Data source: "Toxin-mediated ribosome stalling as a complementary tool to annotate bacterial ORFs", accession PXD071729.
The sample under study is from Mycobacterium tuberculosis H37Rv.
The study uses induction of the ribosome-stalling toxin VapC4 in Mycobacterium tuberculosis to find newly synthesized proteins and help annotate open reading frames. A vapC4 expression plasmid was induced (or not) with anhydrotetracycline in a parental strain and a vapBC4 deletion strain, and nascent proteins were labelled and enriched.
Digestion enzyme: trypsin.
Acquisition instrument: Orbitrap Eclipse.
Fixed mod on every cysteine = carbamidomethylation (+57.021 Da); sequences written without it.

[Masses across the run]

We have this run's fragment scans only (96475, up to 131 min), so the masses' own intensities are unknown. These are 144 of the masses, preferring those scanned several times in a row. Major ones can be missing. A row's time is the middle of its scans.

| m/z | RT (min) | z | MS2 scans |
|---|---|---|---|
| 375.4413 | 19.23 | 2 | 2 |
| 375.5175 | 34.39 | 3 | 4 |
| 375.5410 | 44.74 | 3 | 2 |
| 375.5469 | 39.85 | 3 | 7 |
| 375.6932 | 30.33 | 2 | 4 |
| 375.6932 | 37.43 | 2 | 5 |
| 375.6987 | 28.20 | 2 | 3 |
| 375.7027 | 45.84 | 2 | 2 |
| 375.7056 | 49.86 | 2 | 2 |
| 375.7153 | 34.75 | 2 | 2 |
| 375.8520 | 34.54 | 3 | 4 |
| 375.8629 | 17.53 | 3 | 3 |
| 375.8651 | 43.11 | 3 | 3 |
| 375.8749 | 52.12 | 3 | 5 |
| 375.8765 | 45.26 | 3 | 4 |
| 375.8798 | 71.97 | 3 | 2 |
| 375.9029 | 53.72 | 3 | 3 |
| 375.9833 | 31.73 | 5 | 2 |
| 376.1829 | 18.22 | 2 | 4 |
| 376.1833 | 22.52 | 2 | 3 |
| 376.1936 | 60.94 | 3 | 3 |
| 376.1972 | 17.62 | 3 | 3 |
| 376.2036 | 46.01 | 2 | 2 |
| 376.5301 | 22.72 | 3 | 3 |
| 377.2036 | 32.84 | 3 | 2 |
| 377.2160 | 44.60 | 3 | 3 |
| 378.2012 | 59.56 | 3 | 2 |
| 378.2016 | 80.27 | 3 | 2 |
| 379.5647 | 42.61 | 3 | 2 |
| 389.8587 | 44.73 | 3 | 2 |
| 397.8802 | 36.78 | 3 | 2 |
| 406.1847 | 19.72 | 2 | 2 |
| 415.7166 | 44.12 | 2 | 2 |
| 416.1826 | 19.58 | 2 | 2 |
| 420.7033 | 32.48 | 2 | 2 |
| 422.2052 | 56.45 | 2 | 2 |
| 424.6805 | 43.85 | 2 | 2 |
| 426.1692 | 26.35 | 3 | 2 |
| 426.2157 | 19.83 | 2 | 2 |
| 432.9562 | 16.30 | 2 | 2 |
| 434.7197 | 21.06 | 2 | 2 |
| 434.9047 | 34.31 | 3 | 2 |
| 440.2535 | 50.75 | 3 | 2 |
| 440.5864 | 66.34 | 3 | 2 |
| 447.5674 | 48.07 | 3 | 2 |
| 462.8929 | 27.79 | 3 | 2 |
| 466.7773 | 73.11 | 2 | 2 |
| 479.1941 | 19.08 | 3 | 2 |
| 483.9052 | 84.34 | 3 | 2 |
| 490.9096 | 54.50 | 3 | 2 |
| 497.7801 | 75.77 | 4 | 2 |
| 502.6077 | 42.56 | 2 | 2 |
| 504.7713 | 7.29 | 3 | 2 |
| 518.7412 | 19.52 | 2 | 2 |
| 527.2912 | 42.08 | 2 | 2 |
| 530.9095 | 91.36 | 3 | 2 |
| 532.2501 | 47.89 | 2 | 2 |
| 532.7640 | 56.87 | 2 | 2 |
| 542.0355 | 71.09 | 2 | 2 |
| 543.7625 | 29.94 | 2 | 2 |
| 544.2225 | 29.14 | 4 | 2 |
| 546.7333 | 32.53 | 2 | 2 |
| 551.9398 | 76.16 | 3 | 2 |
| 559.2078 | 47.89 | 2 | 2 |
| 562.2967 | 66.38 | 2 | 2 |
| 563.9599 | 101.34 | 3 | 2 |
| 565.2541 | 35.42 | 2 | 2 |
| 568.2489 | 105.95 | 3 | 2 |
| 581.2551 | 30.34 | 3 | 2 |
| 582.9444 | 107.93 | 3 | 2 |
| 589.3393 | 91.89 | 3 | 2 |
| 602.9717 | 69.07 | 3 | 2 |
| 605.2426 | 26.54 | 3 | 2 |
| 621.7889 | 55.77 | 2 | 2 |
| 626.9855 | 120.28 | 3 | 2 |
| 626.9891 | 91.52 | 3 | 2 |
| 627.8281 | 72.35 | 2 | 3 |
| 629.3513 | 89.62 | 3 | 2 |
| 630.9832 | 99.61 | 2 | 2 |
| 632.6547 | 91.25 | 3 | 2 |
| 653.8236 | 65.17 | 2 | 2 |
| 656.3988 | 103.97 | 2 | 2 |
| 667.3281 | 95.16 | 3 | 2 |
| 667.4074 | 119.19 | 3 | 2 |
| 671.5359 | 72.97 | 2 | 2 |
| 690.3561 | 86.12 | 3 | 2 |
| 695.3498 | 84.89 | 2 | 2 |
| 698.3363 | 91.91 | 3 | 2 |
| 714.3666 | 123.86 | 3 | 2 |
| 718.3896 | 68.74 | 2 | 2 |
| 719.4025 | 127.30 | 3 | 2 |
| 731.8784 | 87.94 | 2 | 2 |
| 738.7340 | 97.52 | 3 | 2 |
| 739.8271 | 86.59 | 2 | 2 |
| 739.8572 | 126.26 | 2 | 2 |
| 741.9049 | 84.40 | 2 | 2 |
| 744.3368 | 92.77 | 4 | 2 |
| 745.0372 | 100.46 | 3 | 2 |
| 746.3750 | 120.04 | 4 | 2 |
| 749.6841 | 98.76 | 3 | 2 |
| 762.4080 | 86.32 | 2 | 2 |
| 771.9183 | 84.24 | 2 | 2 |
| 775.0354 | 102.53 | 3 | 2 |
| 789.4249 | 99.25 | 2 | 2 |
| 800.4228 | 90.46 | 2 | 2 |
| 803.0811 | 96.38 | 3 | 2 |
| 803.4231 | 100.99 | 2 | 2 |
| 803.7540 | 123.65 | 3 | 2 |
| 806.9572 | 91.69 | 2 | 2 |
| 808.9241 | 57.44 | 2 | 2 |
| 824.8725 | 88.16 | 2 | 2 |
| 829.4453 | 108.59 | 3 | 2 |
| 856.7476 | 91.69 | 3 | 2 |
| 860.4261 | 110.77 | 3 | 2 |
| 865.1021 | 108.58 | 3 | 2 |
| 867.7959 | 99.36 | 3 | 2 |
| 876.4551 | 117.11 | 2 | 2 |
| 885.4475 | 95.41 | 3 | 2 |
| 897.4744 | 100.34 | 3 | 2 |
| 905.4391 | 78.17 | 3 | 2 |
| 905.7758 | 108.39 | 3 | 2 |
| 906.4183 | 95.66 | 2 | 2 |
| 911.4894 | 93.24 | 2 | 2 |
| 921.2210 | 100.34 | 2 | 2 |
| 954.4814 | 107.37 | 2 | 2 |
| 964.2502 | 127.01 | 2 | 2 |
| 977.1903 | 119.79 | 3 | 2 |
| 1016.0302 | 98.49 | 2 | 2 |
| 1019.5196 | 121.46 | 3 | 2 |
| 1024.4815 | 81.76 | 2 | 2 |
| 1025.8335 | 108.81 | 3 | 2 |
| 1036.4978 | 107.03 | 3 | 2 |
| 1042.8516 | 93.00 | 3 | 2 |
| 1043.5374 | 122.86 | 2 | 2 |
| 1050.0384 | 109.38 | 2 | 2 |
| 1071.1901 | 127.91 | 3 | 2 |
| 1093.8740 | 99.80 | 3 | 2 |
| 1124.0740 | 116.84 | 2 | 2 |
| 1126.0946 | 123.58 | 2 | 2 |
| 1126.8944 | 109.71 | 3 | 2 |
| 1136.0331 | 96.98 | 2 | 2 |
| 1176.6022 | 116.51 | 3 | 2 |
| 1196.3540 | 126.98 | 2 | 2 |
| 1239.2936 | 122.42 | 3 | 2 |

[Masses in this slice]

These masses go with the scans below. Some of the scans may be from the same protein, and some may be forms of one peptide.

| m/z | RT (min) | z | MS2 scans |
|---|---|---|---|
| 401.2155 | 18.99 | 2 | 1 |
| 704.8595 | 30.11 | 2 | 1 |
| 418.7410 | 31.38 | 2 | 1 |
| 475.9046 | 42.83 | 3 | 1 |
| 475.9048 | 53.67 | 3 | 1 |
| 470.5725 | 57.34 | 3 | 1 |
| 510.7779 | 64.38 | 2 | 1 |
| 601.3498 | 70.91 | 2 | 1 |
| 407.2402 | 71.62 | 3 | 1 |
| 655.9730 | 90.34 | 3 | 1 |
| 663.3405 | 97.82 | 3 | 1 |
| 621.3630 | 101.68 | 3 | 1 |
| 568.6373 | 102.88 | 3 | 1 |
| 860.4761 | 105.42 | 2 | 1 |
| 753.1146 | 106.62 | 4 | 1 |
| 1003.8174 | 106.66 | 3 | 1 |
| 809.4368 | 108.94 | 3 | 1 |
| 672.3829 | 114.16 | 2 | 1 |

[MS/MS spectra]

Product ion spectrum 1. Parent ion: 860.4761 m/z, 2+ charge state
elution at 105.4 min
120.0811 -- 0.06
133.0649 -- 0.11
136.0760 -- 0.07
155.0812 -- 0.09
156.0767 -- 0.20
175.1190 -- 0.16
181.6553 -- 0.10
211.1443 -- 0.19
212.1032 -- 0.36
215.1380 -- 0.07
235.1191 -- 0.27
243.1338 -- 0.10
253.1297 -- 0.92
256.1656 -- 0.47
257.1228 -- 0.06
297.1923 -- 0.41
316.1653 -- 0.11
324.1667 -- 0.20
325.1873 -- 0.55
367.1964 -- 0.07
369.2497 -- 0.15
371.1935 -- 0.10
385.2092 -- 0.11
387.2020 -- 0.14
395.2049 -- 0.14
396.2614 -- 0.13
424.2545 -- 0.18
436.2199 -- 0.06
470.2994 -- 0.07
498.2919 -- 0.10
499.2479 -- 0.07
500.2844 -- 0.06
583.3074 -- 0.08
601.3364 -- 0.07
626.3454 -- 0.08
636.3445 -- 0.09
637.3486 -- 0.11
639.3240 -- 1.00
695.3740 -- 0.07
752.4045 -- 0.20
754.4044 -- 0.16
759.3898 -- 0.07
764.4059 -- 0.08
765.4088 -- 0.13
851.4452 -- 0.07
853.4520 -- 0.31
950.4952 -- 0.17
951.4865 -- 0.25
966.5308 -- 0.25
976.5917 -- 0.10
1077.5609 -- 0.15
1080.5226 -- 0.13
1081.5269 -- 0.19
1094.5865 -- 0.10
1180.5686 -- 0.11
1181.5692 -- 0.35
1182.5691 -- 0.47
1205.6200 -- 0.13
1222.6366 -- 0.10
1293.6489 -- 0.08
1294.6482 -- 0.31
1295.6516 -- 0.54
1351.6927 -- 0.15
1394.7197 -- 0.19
Possible peptides:
1. AALLEQQLTLPFAAPH (very high)
Source protein: Probable diacyglycerol O-acyltransferase tgs2 (tgs2, P9WKC7)
Fragment ions: 156.0767: y1, 253.1297: y2, 324.1667: y3, 395.2049: y4, 639.3240: y6, 752.4045: y7, 853.4520: y8, 966.5308: y9, 1094.5865: y10, 1222.6366: y11, 1351.6927: y12, 256.1656: b3, 369.2497: b4, 498.2919: b5, 626.3454: b6, 754.4044: b7, 235.1191: y2-H2O, 1077.5609: y10-NH3, 1205.6200: y11-NH3, 470.2994: a5, 316.1653: PFA internal, 371.1935: LEQ internal, 387.2020: PFAA internal, 499.2479: LEQQ internal, 120.0811: Imm-F

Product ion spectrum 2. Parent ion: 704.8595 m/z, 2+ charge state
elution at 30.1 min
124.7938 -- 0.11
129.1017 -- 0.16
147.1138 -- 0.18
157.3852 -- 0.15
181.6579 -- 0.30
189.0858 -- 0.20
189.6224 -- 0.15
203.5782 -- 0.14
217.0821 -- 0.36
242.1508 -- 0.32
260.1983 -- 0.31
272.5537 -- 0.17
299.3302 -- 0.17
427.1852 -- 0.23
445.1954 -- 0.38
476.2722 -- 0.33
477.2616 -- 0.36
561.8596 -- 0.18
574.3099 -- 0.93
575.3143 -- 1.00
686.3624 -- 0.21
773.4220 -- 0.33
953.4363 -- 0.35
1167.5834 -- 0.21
Possible peptides:
1. IQTISASM(+15.99)DGNKK (high)
Source protein: Probable diacyglycerol O-acyltransferase tgs2 (tgs2, P9WKC7)
Fragment ions: 147.1138: y1, 953.4363: y9, 1167.5834: y11, 242.1508: b2, 129.1017: y1-H2O

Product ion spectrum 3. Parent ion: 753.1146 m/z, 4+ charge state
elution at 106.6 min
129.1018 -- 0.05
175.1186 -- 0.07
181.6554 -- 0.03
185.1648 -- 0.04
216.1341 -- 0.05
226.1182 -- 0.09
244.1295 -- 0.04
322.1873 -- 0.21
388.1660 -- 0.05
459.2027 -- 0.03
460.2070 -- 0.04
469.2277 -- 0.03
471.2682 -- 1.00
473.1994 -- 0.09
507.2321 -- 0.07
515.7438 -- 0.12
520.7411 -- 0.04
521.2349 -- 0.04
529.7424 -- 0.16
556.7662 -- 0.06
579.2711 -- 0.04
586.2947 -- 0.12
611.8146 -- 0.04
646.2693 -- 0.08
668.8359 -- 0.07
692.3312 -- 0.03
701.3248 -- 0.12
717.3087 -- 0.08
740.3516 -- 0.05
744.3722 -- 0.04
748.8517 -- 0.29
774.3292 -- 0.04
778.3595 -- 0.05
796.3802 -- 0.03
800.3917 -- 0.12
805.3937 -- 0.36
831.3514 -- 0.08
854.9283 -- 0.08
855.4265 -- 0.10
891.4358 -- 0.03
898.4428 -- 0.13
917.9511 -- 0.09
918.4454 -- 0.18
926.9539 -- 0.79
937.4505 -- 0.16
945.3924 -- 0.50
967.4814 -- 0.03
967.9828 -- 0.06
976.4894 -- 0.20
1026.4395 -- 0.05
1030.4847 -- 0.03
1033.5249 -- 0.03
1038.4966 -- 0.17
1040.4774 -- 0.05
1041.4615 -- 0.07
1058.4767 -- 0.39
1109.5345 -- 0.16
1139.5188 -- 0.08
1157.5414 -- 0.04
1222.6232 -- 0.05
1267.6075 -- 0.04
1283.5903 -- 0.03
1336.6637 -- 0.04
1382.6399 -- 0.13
Possible peptides:
1. SKEDADAGGNLVGSVLCNLATHVDDPAQR (very high)
Source protein: Probable diacyglycerol O-acyltransferase tgs2 (tgs2, P9WKC7)
Fragment ions: 175.1186: y1, 471.2682: y4, 586.2947: y5, 701.3248: y6, 800.3917: y7, 937.4505: y8, 469.2277: y8²⁺, 1038.4966: y9, 1109.5345: y10, 1222.6232: y11, 611.8146: y11²⁺, 1336.6637: y12, 668.8359: y12²⁺, 748.8517: y13²⁺, 805.3937: y14²⁺, 854.9283: y15²⁺, 898.4428: y16²⁺, 926.9539: y17²⁺, 976.4894: y18²⁺, 216.1341: b2, 460.2070: b4, 646.2693: b6, 717.3087: b7, 774.3292: b8, 831.3514: b9, 945.3924: b10, 473.1994: b10²⁺, 1058.4767: b11, 529.7424: b11²⁺, 1157.5414: b12, 579.2711: b12²⁺, 796.3802: y14-H2O²⁺, 917.9511: y17-H2O²⁺, 918.4454: y17-NH3²⁺, 967.4814: y18-H2O²⁺, 967.9828: y18-NH3²⁺, 520.7411: b11-H2O²⁺, 1283.5903: b14-H2O, 692.3312: b15-NH3²⁺, 1030.4847: a11, 226.1182: VGS-H2O internal, 244.1295: VGS internal, 388.1660: LCN internal, 459.2027: CNLA internal, 855.4265: y15²⁺ isotope

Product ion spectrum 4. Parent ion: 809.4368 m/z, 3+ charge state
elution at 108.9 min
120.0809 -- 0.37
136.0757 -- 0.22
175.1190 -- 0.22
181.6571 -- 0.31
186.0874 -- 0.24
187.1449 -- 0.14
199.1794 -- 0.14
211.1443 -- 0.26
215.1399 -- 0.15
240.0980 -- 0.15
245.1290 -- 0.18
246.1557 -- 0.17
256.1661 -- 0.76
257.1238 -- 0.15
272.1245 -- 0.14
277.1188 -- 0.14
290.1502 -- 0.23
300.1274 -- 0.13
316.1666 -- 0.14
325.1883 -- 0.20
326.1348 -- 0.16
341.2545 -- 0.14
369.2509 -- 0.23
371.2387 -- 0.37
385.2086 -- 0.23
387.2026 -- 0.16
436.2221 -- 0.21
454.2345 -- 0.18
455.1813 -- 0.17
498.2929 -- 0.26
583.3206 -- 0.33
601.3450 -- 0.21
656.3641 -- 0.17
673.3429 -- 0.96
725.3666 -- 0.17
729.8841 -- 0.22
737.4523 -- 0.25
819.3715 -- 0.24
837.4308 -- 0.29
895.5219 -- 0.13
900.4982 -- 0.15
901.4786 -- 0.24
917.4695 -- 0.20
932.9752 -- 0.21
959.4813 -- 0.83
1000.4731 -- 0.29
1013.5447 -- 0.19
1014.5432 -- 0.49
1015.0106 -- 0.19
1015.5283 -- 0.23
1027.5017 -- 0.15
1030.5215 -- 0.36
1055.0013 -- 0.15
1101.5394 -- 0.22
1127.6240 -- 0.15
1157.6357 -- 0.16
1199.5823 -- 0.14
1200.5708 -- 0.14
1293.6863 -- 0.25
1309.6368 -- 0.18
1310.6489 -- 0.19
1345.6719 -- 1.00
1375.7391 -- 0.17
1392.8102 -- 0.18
Compared with scan 1, this peptide measures about 706.35 Da heavier. Recurring here: that scan's b3, b4 and b5. Shifted by that mass: that scan's y2 to 959.4813 (y8 here), y3 to 1030.5215 (y9 here), y6 to 1345.6719 (y12 here).
Possible peptides:
1. AALLEQQLTLPFAAPHSMFNVK (high)
Source protein: Probable diacyglycerol O-acyltransferase tgs2 (tgs2, P9WKC7)
Fragment ions: 725.3666: y6, 959.4813: y8, 1030.5215: y9, 1345.6719: y12, 673.3429: y12²⁺, 729.8841: y13²⁺, 256.1661: b3, 369.2509: b4, 498.2929: b5, 341.2545: a4, 290.1502: FAA internal, 316.1666: PFA internal, 387.2026: PFAA internal, 120.0809: Imm-F

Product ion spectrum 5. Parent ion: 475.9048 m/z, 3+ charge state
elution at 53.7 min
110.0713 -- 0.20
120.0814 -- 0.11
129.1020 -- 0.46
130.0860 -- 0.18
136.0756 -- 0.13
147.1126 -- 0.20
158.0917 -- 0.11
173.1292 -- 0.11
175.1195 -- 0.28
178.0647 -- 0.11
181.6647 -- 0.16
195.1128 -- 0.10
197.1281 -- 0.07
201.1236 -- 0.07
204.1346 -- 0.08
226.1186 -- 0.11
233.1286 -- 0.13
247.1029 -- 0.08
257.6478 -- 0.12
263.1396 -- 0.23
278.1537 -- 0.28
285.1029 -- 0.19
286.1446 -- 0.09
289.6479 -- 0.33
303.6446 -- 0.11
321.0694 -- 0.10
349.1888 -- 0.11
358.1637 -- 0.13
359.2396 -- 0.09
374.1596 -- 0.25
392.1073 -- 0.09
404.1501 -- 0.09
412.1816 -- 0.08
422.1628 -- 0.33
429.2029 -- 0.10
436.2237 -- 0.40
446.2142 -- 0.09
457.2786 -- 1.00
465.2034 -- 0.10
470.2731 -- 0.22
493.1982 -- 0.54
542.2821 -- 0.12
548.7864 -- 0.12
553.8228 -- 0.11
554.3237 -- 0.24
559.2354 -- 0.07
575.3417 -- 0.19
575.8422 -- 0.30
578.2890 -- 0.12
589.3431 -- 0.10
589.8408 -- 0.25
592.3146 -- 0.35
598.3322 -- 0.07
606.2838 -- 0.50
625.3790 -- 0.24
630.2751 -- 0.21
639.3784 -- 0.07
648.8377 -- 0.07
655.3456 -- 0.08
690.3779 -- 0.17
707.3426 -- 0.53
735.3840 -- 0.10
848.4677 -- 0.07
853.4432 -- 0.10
Possible peptides:
1. M(+15.99)HHALIDGVSAMK (very high)
Source protein: Probable diacyglycerol O-acyltransferase tgs2 (tgs2, P9WKC7)
Fragment ions: 147.1126: y1, 278.1537: y2, 349.1888: y3, 436.2237: y4, 592.3146: y6, 707.3426: y7, 285.1029: b2, 422.1628: b3, 493.1982: b4, 247.1029: b4²⁺, 606.2838: b5, 303.6446: b5²⁺, 446.2142: b8²⁺, 129.1020: y1-H2O, 130.0860: y1-NH3, 358.1637: b3-CH4SO, 404.1501: b3-H2O, 429.2029: b4-CH4SO, 542.2821: b5-CH4SO, 465.2034: a4, 578.2890: a5, 110.0713: Imm-H

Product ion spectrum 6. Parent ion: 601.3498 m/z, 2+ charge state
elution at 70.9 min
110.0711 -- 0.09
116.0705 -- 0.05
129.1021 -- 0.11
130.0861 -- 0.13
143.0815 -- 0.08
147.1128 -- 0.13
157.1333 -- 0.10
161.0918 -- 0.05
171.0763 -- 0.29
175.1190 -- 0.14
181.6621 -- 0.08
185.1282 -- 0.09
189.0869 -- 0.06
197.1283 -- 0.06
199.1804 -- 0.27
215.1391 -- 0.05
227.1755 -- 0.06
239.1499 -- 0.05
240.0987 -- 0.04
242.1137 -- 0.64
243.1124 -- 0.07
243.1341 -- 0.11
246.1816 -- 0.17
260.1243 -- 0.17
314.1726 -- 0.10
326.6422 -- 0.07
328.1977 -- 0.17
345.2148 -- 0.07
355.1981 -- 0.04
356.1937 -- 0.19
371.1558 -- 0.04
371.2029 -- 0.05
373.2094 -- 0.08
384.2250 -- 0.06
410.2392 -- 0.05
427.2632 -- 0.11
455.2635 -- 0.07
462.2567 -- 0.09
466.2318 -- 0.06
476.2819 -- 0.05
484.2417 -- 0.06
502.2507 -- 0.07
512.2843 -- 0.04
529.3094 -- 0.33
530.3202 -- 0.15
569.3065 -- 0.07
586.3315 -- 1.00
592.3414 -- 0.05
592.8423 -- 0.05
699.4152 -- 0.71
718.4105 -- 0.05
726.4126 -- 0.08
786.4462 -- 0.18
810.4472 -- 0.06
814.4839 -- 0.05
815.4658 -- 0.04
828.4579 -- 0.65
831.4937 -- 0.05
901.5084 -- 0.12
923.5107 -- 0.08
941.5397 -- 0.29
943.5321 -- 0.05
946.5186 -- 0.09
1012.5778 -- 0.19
Possible peptides:
1. VRDLLELTSR (high)
Source protein: Probable diacyglycerol O-acyltransferase tgs2 (tgs2, P9WKC7)
Fragment ions: 175.1190: y1, 476.2819: y4, 718.4105: y6, 831.4937: y7, 946.5186: y8, 371.2029: b3, 726.4126: b6, 239.1499: b2-NH3, 355.1981: b6-NH3²⁺, 923.5107: b8-NH3, 592.3414: parent-H2O²⁺, 592.8423: parent-H2O²⁺ isotope
Looks chimeric with: STALELGPSGIR [z=2] - 189.0869: b2, 260.1243: b3, 373.2094: b4, 502.2507: b5, 529.3094: y5, 586.3315: y6, 699.4152: y7, 828.4579: y8, 941.5397: y9, 1012.5778: y10

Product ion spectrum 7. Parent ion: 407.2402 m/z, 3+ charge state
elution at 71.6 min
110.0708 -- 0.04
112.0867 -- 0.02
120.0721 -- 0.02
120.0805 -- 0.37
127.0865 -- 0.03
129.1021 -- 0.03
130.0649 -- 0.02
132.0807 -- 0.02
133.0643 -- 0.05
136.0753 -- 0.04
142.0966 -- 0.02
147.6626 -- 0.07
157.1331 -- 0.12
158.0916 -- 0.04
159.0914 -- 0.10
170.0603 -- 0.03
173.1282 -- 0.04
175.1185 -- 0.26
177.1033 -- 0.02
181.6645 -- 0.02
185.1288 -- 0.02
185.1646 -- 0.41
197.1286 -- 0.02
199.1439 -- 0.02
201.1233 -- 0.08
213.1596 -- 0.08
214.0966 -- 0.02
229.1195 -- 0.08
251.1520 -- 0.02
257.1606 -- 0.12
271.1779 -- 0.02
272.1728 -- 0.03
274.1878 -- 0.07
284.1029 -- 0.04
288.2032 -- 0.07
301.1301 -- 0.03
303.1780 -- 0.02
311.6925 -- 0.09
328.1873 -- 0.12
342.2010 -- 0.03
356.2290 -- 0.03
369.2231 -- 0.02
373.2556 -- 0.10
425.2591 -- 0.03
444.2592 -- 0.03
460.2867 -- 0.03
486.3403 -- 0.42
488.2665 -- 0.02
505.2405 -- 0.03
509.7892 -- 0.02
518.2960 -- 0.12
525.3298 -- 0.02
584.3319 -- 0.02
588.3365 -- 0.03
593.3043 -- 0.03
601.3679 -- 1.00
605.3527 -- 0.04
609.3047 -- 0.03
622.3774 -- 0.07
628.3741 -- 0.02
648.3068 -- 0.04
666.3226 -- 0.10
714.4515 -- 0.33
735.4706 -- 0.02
Possible peptides:
1. AIWNLPPRPR (very high)
Source protein: Probable diacyglycerol O-acyltransferase tgs2 (tgs2, P9WKC7)
Fragment ions: 175.1185: y1, 272.1728: y2, 525.3298: y4, 622.3774: y5, 311.6925: y5²⁺, 735.4706: y6, 425.2591: y7²⁺, 518.2960: y8²⁺, 185.1288: b2, 158.0916: y1-NH3, 605.3527: y5-NH3, 303.1780: y5-NH3²⁺, 509.7892: y8-NH3²⁺, 157.1331: a2, 112.0867: Imm-R-NH3, 159.0914: Imm-W
Looks chimeric with: VLDLVVR [z=2] - 213.1596: b2, 274.1878: y2, 328.1873: b3, 373.2556: y3, 486.3403: y4, 601.3679: y5, 714.4515: y6

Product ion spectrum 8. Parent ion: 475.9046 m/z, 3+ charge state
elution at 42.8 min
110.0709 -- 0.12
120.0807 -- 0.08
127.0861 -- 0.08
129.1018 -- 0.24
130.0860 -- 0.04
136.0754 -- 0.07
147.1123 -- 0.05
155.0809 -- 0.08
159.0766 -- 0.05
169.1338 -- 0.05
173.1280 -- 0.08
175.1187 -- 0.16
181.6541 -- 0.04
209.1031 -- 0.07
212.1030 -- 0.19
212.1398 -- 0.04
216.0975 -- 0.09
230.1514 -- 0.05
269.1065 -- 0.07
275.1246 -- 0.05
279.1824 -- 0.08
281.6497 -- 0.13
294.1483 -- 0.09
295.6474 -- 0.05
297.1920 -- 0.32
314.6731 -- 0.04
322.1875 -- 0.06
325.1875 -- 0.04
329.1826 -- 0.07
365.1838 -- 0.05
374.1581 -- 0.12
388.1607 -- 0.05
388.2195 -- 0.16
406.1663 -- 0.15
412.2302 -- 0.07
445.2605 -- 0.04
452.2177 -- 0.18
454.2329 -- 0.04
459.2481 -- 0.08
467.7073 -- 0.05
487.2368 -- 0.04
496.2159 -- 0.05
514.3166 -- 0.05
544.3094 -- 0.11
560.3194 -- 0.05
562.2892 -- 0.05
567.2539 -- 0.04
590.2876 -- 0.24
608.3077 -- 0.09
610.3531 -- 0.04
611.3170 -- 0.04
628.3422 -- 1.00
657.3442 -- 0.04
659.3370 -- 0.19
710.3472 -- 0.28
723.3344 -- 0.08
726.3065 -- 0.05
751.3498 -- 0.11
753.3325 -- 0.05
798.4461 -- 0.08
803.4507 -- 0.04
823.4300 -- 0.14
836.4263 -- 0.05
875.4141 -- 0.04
Possible peptides:
1. MHHALIDGVSAM(+15.99)K (very high)
Source protein: Probable diacyglycerol O-acyltransferase tgs2 (tgs2, P9WKC7)
Fragment ions: 147.1123: y1, 294.1483: y2, 365.1838: y3, 452.2177: y4, 608.3077: y6, 723.3344: y7, 836.4263: y8, 269.1065: b2, 406.1663: b3, 590.2876: b5, 295.6474: b5²⁺, 875.4141: b8, 129.1018: y1-H2O, 130.0860: y1-NH3, 230.1514: y2-CH4SO, 388.2195: y4-CH4SO, 544.3094: y6-CH4SO, 659.3370: y7-CH4SO, 562.2892: a5, 322.1875: HAL internal, 459.2481: HHAL internal, 110.0709: Imm-H
Looks chimeric with: GPGIPVQER [z=2] - 155.0809: b2, 175.1187: y1, 212.1030: b3, 325.1875: b4, 628.3422: y5, 798.4461: y7

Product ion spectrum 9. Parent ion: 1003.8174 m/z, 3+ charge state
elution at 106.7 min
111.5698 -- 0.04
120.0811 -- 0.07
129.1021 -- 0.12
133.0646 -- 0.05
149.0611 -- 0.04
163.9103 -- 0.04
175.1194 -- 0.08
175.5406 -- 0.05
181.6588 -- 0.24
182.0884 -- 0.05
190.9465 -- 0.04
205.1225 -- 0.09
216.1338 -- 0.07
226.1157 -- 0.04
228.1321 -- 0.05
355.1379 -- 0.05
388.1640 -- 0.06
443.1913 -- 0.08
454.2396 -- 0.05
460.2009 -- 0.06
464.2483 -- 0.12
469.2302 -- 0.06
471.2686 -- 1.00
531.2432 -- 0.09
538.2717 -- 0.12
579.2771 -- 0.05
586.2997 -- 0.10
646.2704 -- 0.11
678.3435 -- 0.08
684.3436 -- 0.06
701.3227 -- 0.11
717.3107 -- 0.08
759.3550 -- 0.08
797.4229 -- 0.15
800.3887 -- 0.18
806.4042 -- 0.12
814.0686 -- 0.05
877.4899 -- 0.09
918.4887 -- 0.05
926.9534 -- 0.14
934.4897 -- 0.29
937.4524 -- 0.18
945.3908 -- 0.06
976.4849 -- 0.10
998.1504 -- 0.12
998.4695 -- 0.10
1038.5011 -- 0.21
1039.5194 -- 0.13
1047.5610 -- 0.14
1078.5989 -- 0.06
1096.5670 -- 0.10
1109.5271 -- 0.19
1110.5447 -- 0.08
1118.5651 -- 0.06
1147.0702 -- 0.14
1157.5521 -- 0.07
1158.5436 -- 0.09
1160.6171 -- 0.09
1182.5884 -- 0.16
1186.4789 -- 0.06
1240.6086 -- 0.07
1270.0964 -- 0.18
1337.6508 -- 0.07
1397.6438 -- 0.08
Same neutral mass as scan 3, in a different charge state and at about the same time. Recurring here: that scan's y6, y7, y8, y8²⁺, y9, y10, y17²⁺ and y18²⁺.
Possible peptides:
1. SKEDADAGGNLVGSVLCNLATHVDDPAQR (very high)
Source protein: Probable diacyglycerol O-acyltransferase tgs2 (tgs2, P9WKC7)
Fragment ions: 175.1194: y1, 471.2686: y4, 586.2997: y5, 701.3227: y6, 800.3887: y7, 937.4524: y8, 469.2302: y8²⁺, 1038.5011: y9, 1109.5271: y10, 926.9534: y17²⁺, 976.4849: y18²⁺, 1118.5651: y21²⁺, 1147.0702: y22²⁺, 1182.5884: y23²⁺, 1397.6438: y27²⁺, 216.1338: b2, 460.2009: b4, 531.2432: b5, 646.2704: b6, 717.3107: b7, 945.3908: b10, 1157.5521: b12, 579.2771: b12²⁺, 1270.0964: b25²⁺, 454.2396: y4-NH3, 998.1504: parent-NH3³⁺, 388.1640: LCN internal

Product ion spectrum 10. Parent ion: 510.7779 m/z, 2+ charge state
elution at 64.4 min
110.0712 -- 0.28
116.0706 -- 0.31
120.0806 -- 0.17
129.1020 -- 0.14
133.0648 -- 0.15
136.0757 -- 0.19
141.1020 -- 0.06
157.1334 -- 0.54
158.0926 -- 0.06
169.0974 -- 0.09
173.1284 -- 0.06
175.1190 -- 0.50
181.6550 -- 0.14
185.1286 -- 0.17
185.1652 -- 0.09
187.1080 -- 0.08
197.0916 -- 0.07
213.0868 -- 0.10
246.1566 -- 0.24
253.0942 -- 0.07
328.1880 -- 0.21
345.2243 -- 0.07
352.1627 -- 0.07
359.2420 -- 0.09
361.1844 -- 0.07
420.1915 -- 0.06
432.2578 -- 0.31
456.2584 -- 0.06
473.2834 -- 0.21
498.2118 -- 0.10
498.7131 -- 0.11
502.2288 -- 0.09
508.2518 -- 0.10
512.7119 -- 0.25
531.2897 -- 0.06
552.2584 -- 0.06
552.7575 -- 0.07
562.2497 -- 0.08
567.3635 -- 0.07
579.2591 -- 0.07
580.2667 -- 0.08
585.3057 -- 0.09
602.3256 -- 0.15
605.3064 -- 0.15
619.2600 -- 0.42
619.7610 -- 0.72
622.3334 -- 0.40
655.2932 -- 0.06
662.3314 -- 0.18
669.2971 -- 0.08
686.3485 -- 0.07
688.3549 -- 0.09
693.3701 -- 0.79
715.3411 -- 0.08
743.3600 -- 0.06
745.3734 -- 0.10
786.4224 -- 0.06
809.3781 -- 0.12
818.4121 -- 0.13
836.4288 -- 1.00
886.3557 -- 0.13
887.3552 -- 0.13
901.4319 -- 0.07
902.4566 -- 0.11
Possible peptides:
1. AILGDFASAR (low)
Source protein: Probable arabinosyltransferase B (embB, A0A024CC13), if the peptide is right
Fragment ions: 175.1190: y1, 246.1566: y2, 836.4288: y8, 185.1286: b2, 158.0926: y1-NH3, 818.4121: y8-H2O, 157.1334: a2, 120.0806: Imm-F

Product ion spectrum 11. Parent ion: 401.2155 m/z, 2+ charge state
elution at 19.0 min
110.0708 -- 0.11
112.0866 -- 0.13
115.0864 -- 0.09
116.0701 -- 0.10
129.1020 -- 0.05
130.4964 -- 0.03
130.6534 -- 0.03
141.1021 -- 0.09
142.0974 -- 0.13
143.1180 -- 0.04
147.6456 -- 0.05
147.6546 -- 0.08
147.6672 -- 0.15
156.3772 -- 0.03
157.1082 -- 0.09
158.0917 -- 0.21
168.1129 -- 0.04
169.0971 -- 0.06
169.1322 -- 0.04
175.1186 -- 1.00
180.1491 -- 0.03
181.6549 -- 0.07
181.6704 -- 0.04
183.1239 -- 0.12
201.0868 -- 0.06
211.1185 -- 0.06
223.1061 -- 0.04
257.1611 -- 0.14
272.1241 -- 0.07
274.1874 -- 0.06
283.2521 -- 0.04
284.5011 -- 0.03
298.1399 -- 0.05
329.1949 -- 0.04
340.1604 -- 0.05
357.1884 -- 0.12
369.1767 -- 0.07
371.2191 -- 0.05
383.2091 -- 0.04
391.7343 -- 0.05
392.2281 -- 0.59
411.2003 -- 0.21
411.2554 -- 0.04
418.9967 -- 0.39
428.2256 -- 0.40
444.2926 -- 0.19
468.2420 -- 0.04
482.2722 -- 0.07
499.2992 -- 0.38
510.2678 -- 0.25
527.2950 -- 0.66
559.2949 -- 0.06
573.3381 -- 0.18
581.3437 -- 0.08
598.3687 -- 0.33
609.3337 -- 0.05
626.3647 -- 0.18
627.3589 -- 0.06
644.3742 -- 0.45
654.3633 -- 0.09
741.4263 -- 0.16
Possible peptides: no confident match

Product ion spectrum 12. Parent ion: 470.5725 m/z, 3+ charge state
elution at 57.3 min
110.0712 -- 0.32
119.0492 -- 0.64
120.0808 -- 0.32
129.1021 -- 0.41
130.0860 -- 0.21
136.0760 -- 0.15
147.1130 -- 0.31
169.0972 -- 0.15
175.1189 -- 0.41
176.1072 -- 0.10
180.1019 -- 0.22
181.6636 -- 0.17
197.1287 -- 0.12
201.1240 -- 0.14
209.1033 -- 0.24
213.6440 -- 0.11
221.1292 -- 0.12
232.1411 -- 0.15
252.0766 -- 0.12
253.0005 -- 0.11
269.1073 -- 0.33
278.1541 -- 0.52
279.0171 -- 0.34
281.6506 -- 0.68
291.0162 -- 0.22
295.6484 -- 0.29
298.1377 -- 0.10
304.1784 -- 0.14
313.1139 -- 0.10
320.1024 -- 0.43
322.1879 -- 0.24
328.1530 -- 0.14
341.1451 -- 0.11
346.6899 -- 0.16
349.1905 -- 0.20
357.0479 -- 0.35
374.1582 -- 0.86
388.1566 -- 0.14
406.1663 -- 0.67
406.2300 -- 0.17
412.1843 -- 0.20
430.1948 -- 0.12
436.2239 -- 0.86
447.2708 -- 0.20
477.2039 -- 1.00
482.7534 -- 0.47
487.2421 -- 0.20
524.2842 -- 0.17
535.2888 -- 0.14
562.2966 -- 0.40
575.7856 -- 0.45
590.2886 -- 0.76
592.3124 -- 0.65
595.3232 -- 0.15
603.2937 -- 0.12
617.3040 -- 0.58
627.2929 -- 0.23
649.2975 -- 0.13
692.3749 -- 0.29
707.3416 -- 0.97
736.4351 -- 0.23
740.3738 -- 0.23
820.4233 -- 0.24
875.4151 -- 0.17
Relative to scan 8, this peptide measures about 16.00 Da lighter. Shared peaks include scan 8's b2, b3, b5, b5²⁺, b8 and y1. Shifted by that mass: that scan's y2 to 278.1541, y3 to 349.1905, y4 to 436.2239, y6 to 592.3124, y7 to 707.3416.
Possible peptides:
1. MHHALIDGVSAMK (very high)
Source protein: Probable diacyglycerol O-acyltransferase tgs2 (tgs2, P9WKC7)
Fragment ions: 147.1130: y1, 278.1541: y2, 349.1905: y3, 436.2239: y4, 535.2888: y5, 592.3124: y6, 707.3416: y7, 820.4233: y8, 269.1073: b2, 406.1663: b3, 477.2039: b4, 590.2886: b5, 295.6484: b5²⁺, 875.4151: b8, 129.1021: y1-H2O, 130.0860: y1-NH3, 562.2966: y11-H2O²⁺, 388.1566: b3-H2O, 209.1033: HA internal, 322.1879: HAL internal, 110.0712: Imm-H

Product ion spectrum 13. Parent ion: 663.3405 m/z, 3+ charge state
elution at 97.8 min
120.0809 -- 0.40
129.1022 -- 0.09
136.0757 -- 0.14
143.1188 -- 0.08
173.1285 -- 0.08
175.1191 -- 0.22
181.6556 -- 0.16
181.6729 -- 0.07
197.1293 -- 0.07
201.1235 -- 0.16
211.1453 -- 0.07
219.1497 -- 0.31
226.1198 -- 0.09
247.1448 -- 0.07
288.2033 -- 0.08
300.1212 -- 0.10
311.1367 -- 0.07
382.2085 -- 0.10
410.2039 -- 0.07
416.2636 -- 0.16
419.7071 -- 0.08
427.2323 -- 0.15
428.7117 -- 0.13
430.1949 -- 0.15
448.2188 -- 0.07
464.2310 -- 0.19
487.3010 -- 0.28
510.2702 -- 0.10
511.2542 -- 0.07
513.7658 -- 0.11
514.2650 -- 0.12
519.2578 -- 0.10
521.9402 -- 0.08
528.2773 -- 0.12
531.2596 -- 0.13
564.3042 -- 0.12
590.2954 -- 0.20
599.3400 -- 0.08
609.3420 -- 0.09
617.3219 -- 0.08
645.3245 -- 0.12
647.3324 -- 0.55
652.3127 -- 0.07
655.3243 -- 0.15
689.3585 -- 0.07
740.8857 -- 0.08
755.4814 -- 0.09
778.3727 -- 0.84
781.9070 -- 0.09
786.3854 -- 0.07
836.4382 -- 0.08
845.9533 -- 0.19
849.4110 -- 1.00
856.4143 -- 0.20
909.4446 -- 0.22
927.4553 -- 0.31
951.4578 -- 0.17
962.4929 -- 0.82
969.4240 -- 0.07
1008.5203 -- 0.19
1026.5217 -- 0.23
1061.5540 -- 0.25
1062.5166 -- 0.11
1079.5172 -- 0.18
Possible peptides:
1. QAAGVTVNDAVLAMCAGALR (very high)
Source protein: Probable diacyglycerol O-acyltransferase tgs2 (tgs2, P9WKC7)
Fragment ions: 175.1191: y1, 288.2033: y2, 416.2636: y4, 487.3010: y5, 647.3324: y6, 778.3727: y7, 849.4110: y8, 962.4929: y9, 1061.5540: y10, 427.2323: b5, 528.2773: b6, 856.4143: b9, 927.4553: b10, 1026.5217: b11, 311.1367: b4-NH3, 410.2039: b5-NH3, 510.2702: b6-H2O, 511.2542: b6-NH3, 609.3420: b7-H2O, 909.4446: b10-H2O, 1008.5203: b11-H2O, 173.1285: VT-CO internal, 201.1235: VT internal, 430.1949: TVND internal

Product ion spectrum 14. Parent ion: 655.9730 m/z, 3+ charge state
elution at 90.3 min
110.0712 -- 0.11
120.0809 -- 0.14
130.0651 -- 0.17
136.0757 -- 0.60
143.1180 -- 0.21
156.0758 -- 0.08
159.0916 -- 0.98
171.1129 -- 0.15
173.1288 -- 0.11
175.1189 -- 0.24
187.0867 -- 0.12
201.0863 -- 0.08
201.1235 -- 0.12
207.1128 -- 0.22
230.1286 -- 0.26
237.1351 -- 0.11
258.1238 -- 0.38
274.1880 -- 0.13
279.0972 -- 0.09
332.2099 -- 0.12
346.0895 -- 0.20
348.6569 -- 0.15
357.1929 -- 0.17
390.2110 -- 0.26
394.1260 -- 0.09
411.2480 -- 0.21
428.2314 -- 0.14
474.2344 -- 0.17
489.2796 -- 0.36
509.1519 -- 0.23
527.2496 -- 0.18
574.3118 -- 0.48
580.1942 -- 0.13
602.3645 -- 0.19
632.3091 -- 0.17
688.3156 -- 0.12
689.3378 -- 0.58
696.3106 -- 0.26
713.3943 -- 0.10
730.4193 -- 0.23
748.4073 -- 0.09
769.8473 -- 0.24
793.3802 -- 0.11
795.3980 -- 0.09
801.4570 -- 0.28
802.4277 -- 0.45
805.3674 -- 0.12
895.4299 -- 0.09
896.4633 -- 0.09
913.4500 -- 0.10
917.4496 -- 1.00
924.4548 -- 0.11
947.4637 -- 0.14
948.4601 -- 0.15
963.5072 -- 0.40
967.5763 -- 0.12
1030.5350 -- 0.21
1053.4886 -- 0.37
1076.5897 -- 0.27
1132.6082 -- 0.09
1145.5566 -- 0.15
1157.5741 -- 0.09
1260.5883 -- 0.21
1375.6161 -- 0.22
Possible peptides:
1. VAWAYDDDIDIDYHVR (very high)
Source protein: Probable diacyglycerol O-acyltransferase tgs2 (tgs2, P9WKC7)
Fragment ions: 175.1189: y1, 274.1880: y2, 411.2480: y3, 574.3118: y4, 689.3378: y5, 802.4277: y6, 917.4496: y7, 1030.5350: y8, 1145.5566: y9, 1260.5883: y10, 1375.6161: y11, 688.3156: y11²⁺, 769.8473: y12²⁺, 805.3674: y13²⁺, 171.1129: b2, 357.1929: b3, 428.2314: b4, 143.1180: a2, 230.1286: AW-CO internal, 237.1351: HV internal, 258.1238: AW internal, 279.0972: YD internal, 346.0895: DDD internal, 394.1260: YDD internal, 509.1519: YDDD internal, 110.0712: Imm-H, 136.0757: Imm-Y, 159.0916: Imm-W

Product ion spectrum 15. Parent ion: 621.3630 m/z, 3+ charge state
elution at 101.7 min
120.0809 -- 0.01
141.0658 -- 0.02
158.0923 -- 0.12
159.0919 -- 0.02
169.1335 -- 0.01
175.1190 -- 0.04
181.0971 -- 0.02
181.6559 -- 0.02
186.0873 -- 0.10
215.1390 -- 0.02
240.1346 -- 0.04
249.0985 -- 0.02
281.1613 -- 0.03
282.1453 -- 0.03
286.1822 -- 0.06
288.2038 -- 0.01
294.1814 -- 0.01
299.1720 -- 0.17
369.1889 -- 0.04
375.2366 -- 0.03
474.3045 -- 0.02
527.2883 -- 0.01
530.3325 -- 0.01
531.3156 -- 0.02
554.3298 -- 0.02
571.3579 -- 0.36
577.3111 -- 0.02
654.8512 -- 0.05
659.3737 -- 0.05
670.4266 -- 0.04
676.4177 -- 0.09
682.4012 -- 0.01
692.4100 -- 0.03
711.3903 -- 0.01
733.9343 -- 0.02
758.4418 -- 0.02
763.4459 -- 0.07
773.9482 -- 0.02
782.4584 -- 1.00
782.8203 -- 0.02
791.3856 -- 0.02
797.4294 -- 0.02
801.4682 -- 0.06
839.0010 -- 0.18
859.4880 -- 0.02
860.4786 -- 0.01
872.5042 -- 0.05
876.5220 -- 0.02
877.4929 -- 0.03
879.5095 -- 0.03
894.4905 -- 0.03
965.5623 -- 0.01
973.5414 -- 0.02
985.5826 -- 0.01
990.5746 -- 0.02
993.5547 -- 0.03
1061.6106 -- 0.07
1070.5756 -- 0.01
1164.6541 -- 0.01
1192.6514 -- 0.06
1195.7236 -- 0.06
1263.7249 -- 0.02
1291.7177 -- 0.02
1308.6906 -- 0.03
Possible peptides:
1. NALPDRPLIAMVPVSLR (very high)
Source protein: Probable diacyglycerol O-acyltransferase tgs2 (tgs2, P9WKC7)
Fragment ions: 175.1190: y1, 288.2038: y2, 375.2366: y3, 474.3045: y4, 571.3579: y5, 286.1822: y5²⁺, 670.4266: y6, 801.4682: y7, 872.5042: y8, 985.5826: y9, 1195.7236: y11, 676.4177: y12²⁺, 733.9343: y13²⁺, 782.4584: y14²⁺, 839.0010: y15²⁺, 186.0873: b2, 299.1720: b3, 877.4929: b8, 990.5746: b9, 1061.6106: b10, 531.3156: b10²⁺, 1192.6514: b11, 1291.7177: b12, 554.3298: y5-NH3, 773.9482: y14-NH3²⁺, 281.1613: b3-H2O, 282.1453: b3-NH3, 859.4880: b8-H2O, 973.5414: b9-NH3, 158.0923: a2, 1164.6541: a11, 1263.7249: a12, 369.1889: PDR internal, 692.4100: PDRPLI internal
Looks chimeric with: QHPELWPNTVEEILR [z=3] - 530.3325: y4, 659.3737: y5, 758.4418: y6, 791.3856: b6

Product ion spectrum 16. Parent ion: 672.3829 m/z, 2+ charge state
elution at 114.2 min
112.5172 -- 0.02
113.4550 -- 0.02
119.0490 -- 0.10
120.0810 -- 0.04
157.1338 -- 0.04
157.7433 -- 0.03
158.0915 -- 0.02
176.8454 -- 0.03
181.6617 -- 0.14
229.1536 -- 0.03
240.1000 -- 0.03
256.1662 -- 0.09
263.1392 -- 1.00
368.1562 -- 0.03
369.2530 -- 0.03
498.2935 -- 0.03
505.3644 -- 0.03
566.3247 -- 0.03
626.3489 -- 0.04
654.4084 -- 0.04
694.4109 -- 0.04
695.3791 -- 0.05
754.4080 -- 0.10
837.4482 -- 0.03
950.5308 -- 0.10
Relative to scan 1, this peptide measures about 376.19 Da lighter. Shared peaks include that scan's b3, b4, b5, b6 and b7. Shifted by that mass: that scan's y6 to 263.1392 (y2 here).
Possible peptides:
1. AALLEQQLTLPF (very high)
Source protein: Probable diacyglycerol O-acyltransferase tgs2 (tgs2, P9WKC7)
Fragment ions: 263.1392: y2, 256.1662: b3, 369.2530: b4, 498.2935: b5, 626.3489: b6, 754.4080: b7, 950.5308: b9-H2O, 120.0810: Imm-F

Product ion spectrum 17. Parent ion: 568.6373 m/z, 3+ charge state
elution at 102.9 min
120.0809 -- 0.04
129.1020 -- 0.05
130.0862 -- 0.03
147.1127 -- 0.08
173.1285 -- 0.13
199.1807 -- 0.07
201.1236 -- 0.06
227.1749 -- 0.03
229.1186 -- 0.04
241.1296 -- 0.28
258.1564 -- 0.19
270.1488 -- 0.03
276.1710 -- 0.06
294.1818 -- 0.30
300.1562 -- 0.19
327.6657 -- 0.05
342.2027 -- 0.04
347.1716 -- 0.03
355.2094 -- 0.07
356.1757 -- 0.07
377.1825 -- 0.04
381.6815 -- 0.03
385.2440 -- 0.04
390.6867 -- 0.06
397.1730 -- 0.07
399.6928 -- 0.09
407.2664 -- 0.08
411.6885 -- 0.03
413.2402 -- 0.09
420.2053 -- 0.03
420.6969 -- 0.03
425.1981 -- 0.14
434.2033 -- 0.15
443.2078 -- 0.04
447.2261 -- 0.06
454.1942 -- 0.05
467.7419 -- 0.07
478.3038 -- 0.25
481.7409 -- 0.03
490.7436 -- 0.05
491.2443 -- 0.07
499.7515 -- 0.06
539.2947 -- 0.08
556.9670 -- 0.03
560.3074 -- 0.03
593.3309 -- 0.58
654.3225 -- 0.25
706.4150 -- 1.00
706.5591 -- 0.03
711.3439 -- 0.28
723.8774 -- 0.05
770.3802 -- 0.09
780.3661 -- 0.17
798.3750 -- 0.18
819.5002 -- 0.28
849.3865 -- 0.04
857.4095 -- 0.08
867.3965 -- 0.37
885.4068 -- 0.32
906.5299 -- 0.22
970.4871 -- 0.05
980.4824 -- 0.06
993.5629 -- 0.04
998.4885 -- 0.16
Possible peptides:
1. TRPPSDGSSLLDALFK (very high)
Source protein: Probable diacyglycerol O-acyltransferase tgs2 (tgs2, P9WKC7)
Fragment ions: 147.1127: y1, 294.1818: y2, 407.2664: y3, 478.3038: y4, 593.3309: y5, 706.4150: y6, 819.5002: y7, 906.5299: y8, 993.5629: y9, 723.8774: y14²⁺, 258.1564: b2, 355.2094: b3, 539.2947: b5, 270.1488: b5²⁺, 654.3225: b6, 327.6657: b6²⁺, 711.3439: b7, 356.1757: b7²⁺, 798.3750: b8, 399.6928: b8²⁺, 885.4068: b9, 443.2078: b9²⁺, 998.4885: b10, 499.7515: b10²⁺, 129.1020: y1-H2O, 130.0862: y1-NH3, 276.1710: y2-H2O, 241.1296: b2-NH3, 347.1716: b7-H2O²⁺, 780.3661: b8-H2O, 390.6867: b8-H2O²⁺, 867.3965: b9-H2O, 434.2033: b9-H2O²⁺, 980.4824: b10-H2O, 490.7436: b10-H2O²⁺, 770.3802: a8, 857.4095: a9, 173.1285: SL-CO internal, 199.1807: LL-CO internal, 201.1236: SL internal, 227.1749: LL internal, 229.1186: LD internal, 300.1562: LDA internal, 342.2027: LLD internal, 397.1730: PPSD internal, 413.2402: LLDA internal, 447.2261: DALF internal, 454.1942: PPSDG internal, 120.0809: Imm-F

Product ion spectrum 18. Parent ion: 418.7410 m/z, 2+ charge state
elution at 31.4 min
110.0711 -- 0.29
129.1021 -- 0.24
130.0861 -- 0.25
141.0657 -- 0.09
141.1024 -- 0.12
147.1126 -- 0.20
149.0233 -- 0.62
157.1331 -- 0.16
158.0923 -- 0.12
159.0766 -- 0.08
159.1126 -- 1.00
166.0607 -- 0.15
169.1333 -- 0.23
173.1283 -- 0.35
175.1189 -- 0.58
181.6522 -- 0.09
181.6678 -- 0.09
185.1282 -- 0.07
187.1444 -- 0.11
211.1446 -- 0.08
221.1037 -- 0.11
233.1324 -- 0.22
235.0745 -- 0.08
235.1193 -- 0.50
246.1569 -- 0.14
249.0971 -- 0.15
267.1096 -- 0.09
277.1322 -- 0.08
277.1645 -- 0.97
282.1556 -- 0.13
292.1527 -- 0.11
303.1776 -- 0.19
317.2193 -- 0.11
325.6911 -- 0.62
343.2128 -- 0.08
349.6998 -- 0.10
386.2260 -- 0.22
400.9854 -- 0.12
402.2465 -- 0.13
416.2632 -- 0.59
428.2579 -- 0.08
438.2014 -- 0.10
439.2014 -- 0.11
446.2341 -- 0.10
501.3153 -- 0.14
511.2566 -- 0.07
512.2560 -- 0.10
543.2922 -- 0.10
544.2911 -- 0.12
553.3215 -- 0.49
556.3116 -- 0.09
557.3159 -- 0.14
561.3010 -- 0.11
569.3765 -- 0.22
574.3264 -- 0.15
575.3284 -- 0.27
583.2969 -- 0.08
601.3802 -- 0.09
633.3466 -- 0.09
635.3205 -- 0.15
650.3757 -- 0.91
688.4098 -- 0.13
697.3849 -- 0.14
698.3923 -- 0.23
Possible peptides:
1. SVPHLQR (very high)
Source protein: Probable diacyglycerol O-acyltransferase tgs2 (tgs2, P9WKC7)
Fragment ions: 175.1189: y1, 303.1776: y2, 416.2632: y3, 553.3215: y4, 277.1645: y4²⁺, 650.3757: y5, 325.6911: y5²⁺, 158.0923: y1-NH3, 633.3466: y5-NH3, 159.1126: a2, 235.1193: PH internal, 110.0711: Imm-H

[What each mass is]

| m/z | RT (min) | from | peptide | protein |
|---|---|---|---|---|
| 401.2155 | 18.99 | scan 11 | not assigned | - |
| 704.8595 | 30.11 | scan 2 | IQTISASM(+15.99)DGNKK | tgs2 |
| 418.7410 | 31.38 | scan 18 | SVPHLQR | tgs2 |
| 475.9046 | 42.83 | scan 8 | MHHALIDGVSAM(+15.99)K | tgs2 |
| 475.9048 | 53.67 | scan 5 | M(+15.99)HHALIDGVSAMK | tgs2 |
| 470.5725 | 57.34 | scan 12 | MHHALIDGVSAMK | tgs2 |
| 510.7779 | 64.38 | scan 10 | AILGDFASAR (only a guess) | embB, if the peptide is right |
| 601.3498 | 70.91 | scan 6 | VRDLLELTSR | tgs2 |
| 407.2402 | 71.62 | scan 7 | AIWNLPPRPR | tgs2 |
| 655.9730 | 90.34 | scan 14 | VAWAYDDDIDIDYHVR | tgs2 |
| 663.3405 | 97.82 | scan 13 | QAAGVTVNDAVLAMCAGALR | tgs2 |
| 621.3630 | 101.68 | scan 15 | NALPDRPLIAMVPVSLR | tgs2 |
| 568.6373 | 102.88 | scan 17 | TRPPSDGSSLLDALFK | tgs2 |
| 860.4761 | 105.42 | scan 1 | AALLEQQLTLPFAAPH | tgs2 |
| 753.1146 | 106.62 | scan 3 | SKEDADAGGNLVGSVLCNLATHVDDPAQR | tgs2 |
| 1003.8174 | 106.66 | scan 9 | SKEDADAGGNLVGSVLCNLATHVDDPAQR | tgs2 |
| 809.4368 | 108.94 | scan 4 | AALLEQQLTLPFAAPHSMFNVK | tgs2 |
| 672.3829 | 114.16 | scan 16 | AALLEQQLTLPF | tgs2 |

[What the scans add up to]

- Scans 1, 2, 3, 4, 5, 6, 7, 8, 9, 12, 13, 14, 15, 16, 17 and 18: 13 peptides of Probable diacyglycerol O-acyltransferase tgs2 (tgs2, P9WKC7). These scans cover residues 71-86, 96-105, 137-149, 166-191, 209-230, 252-271, 278-336 and 430-436 of its 454 residues.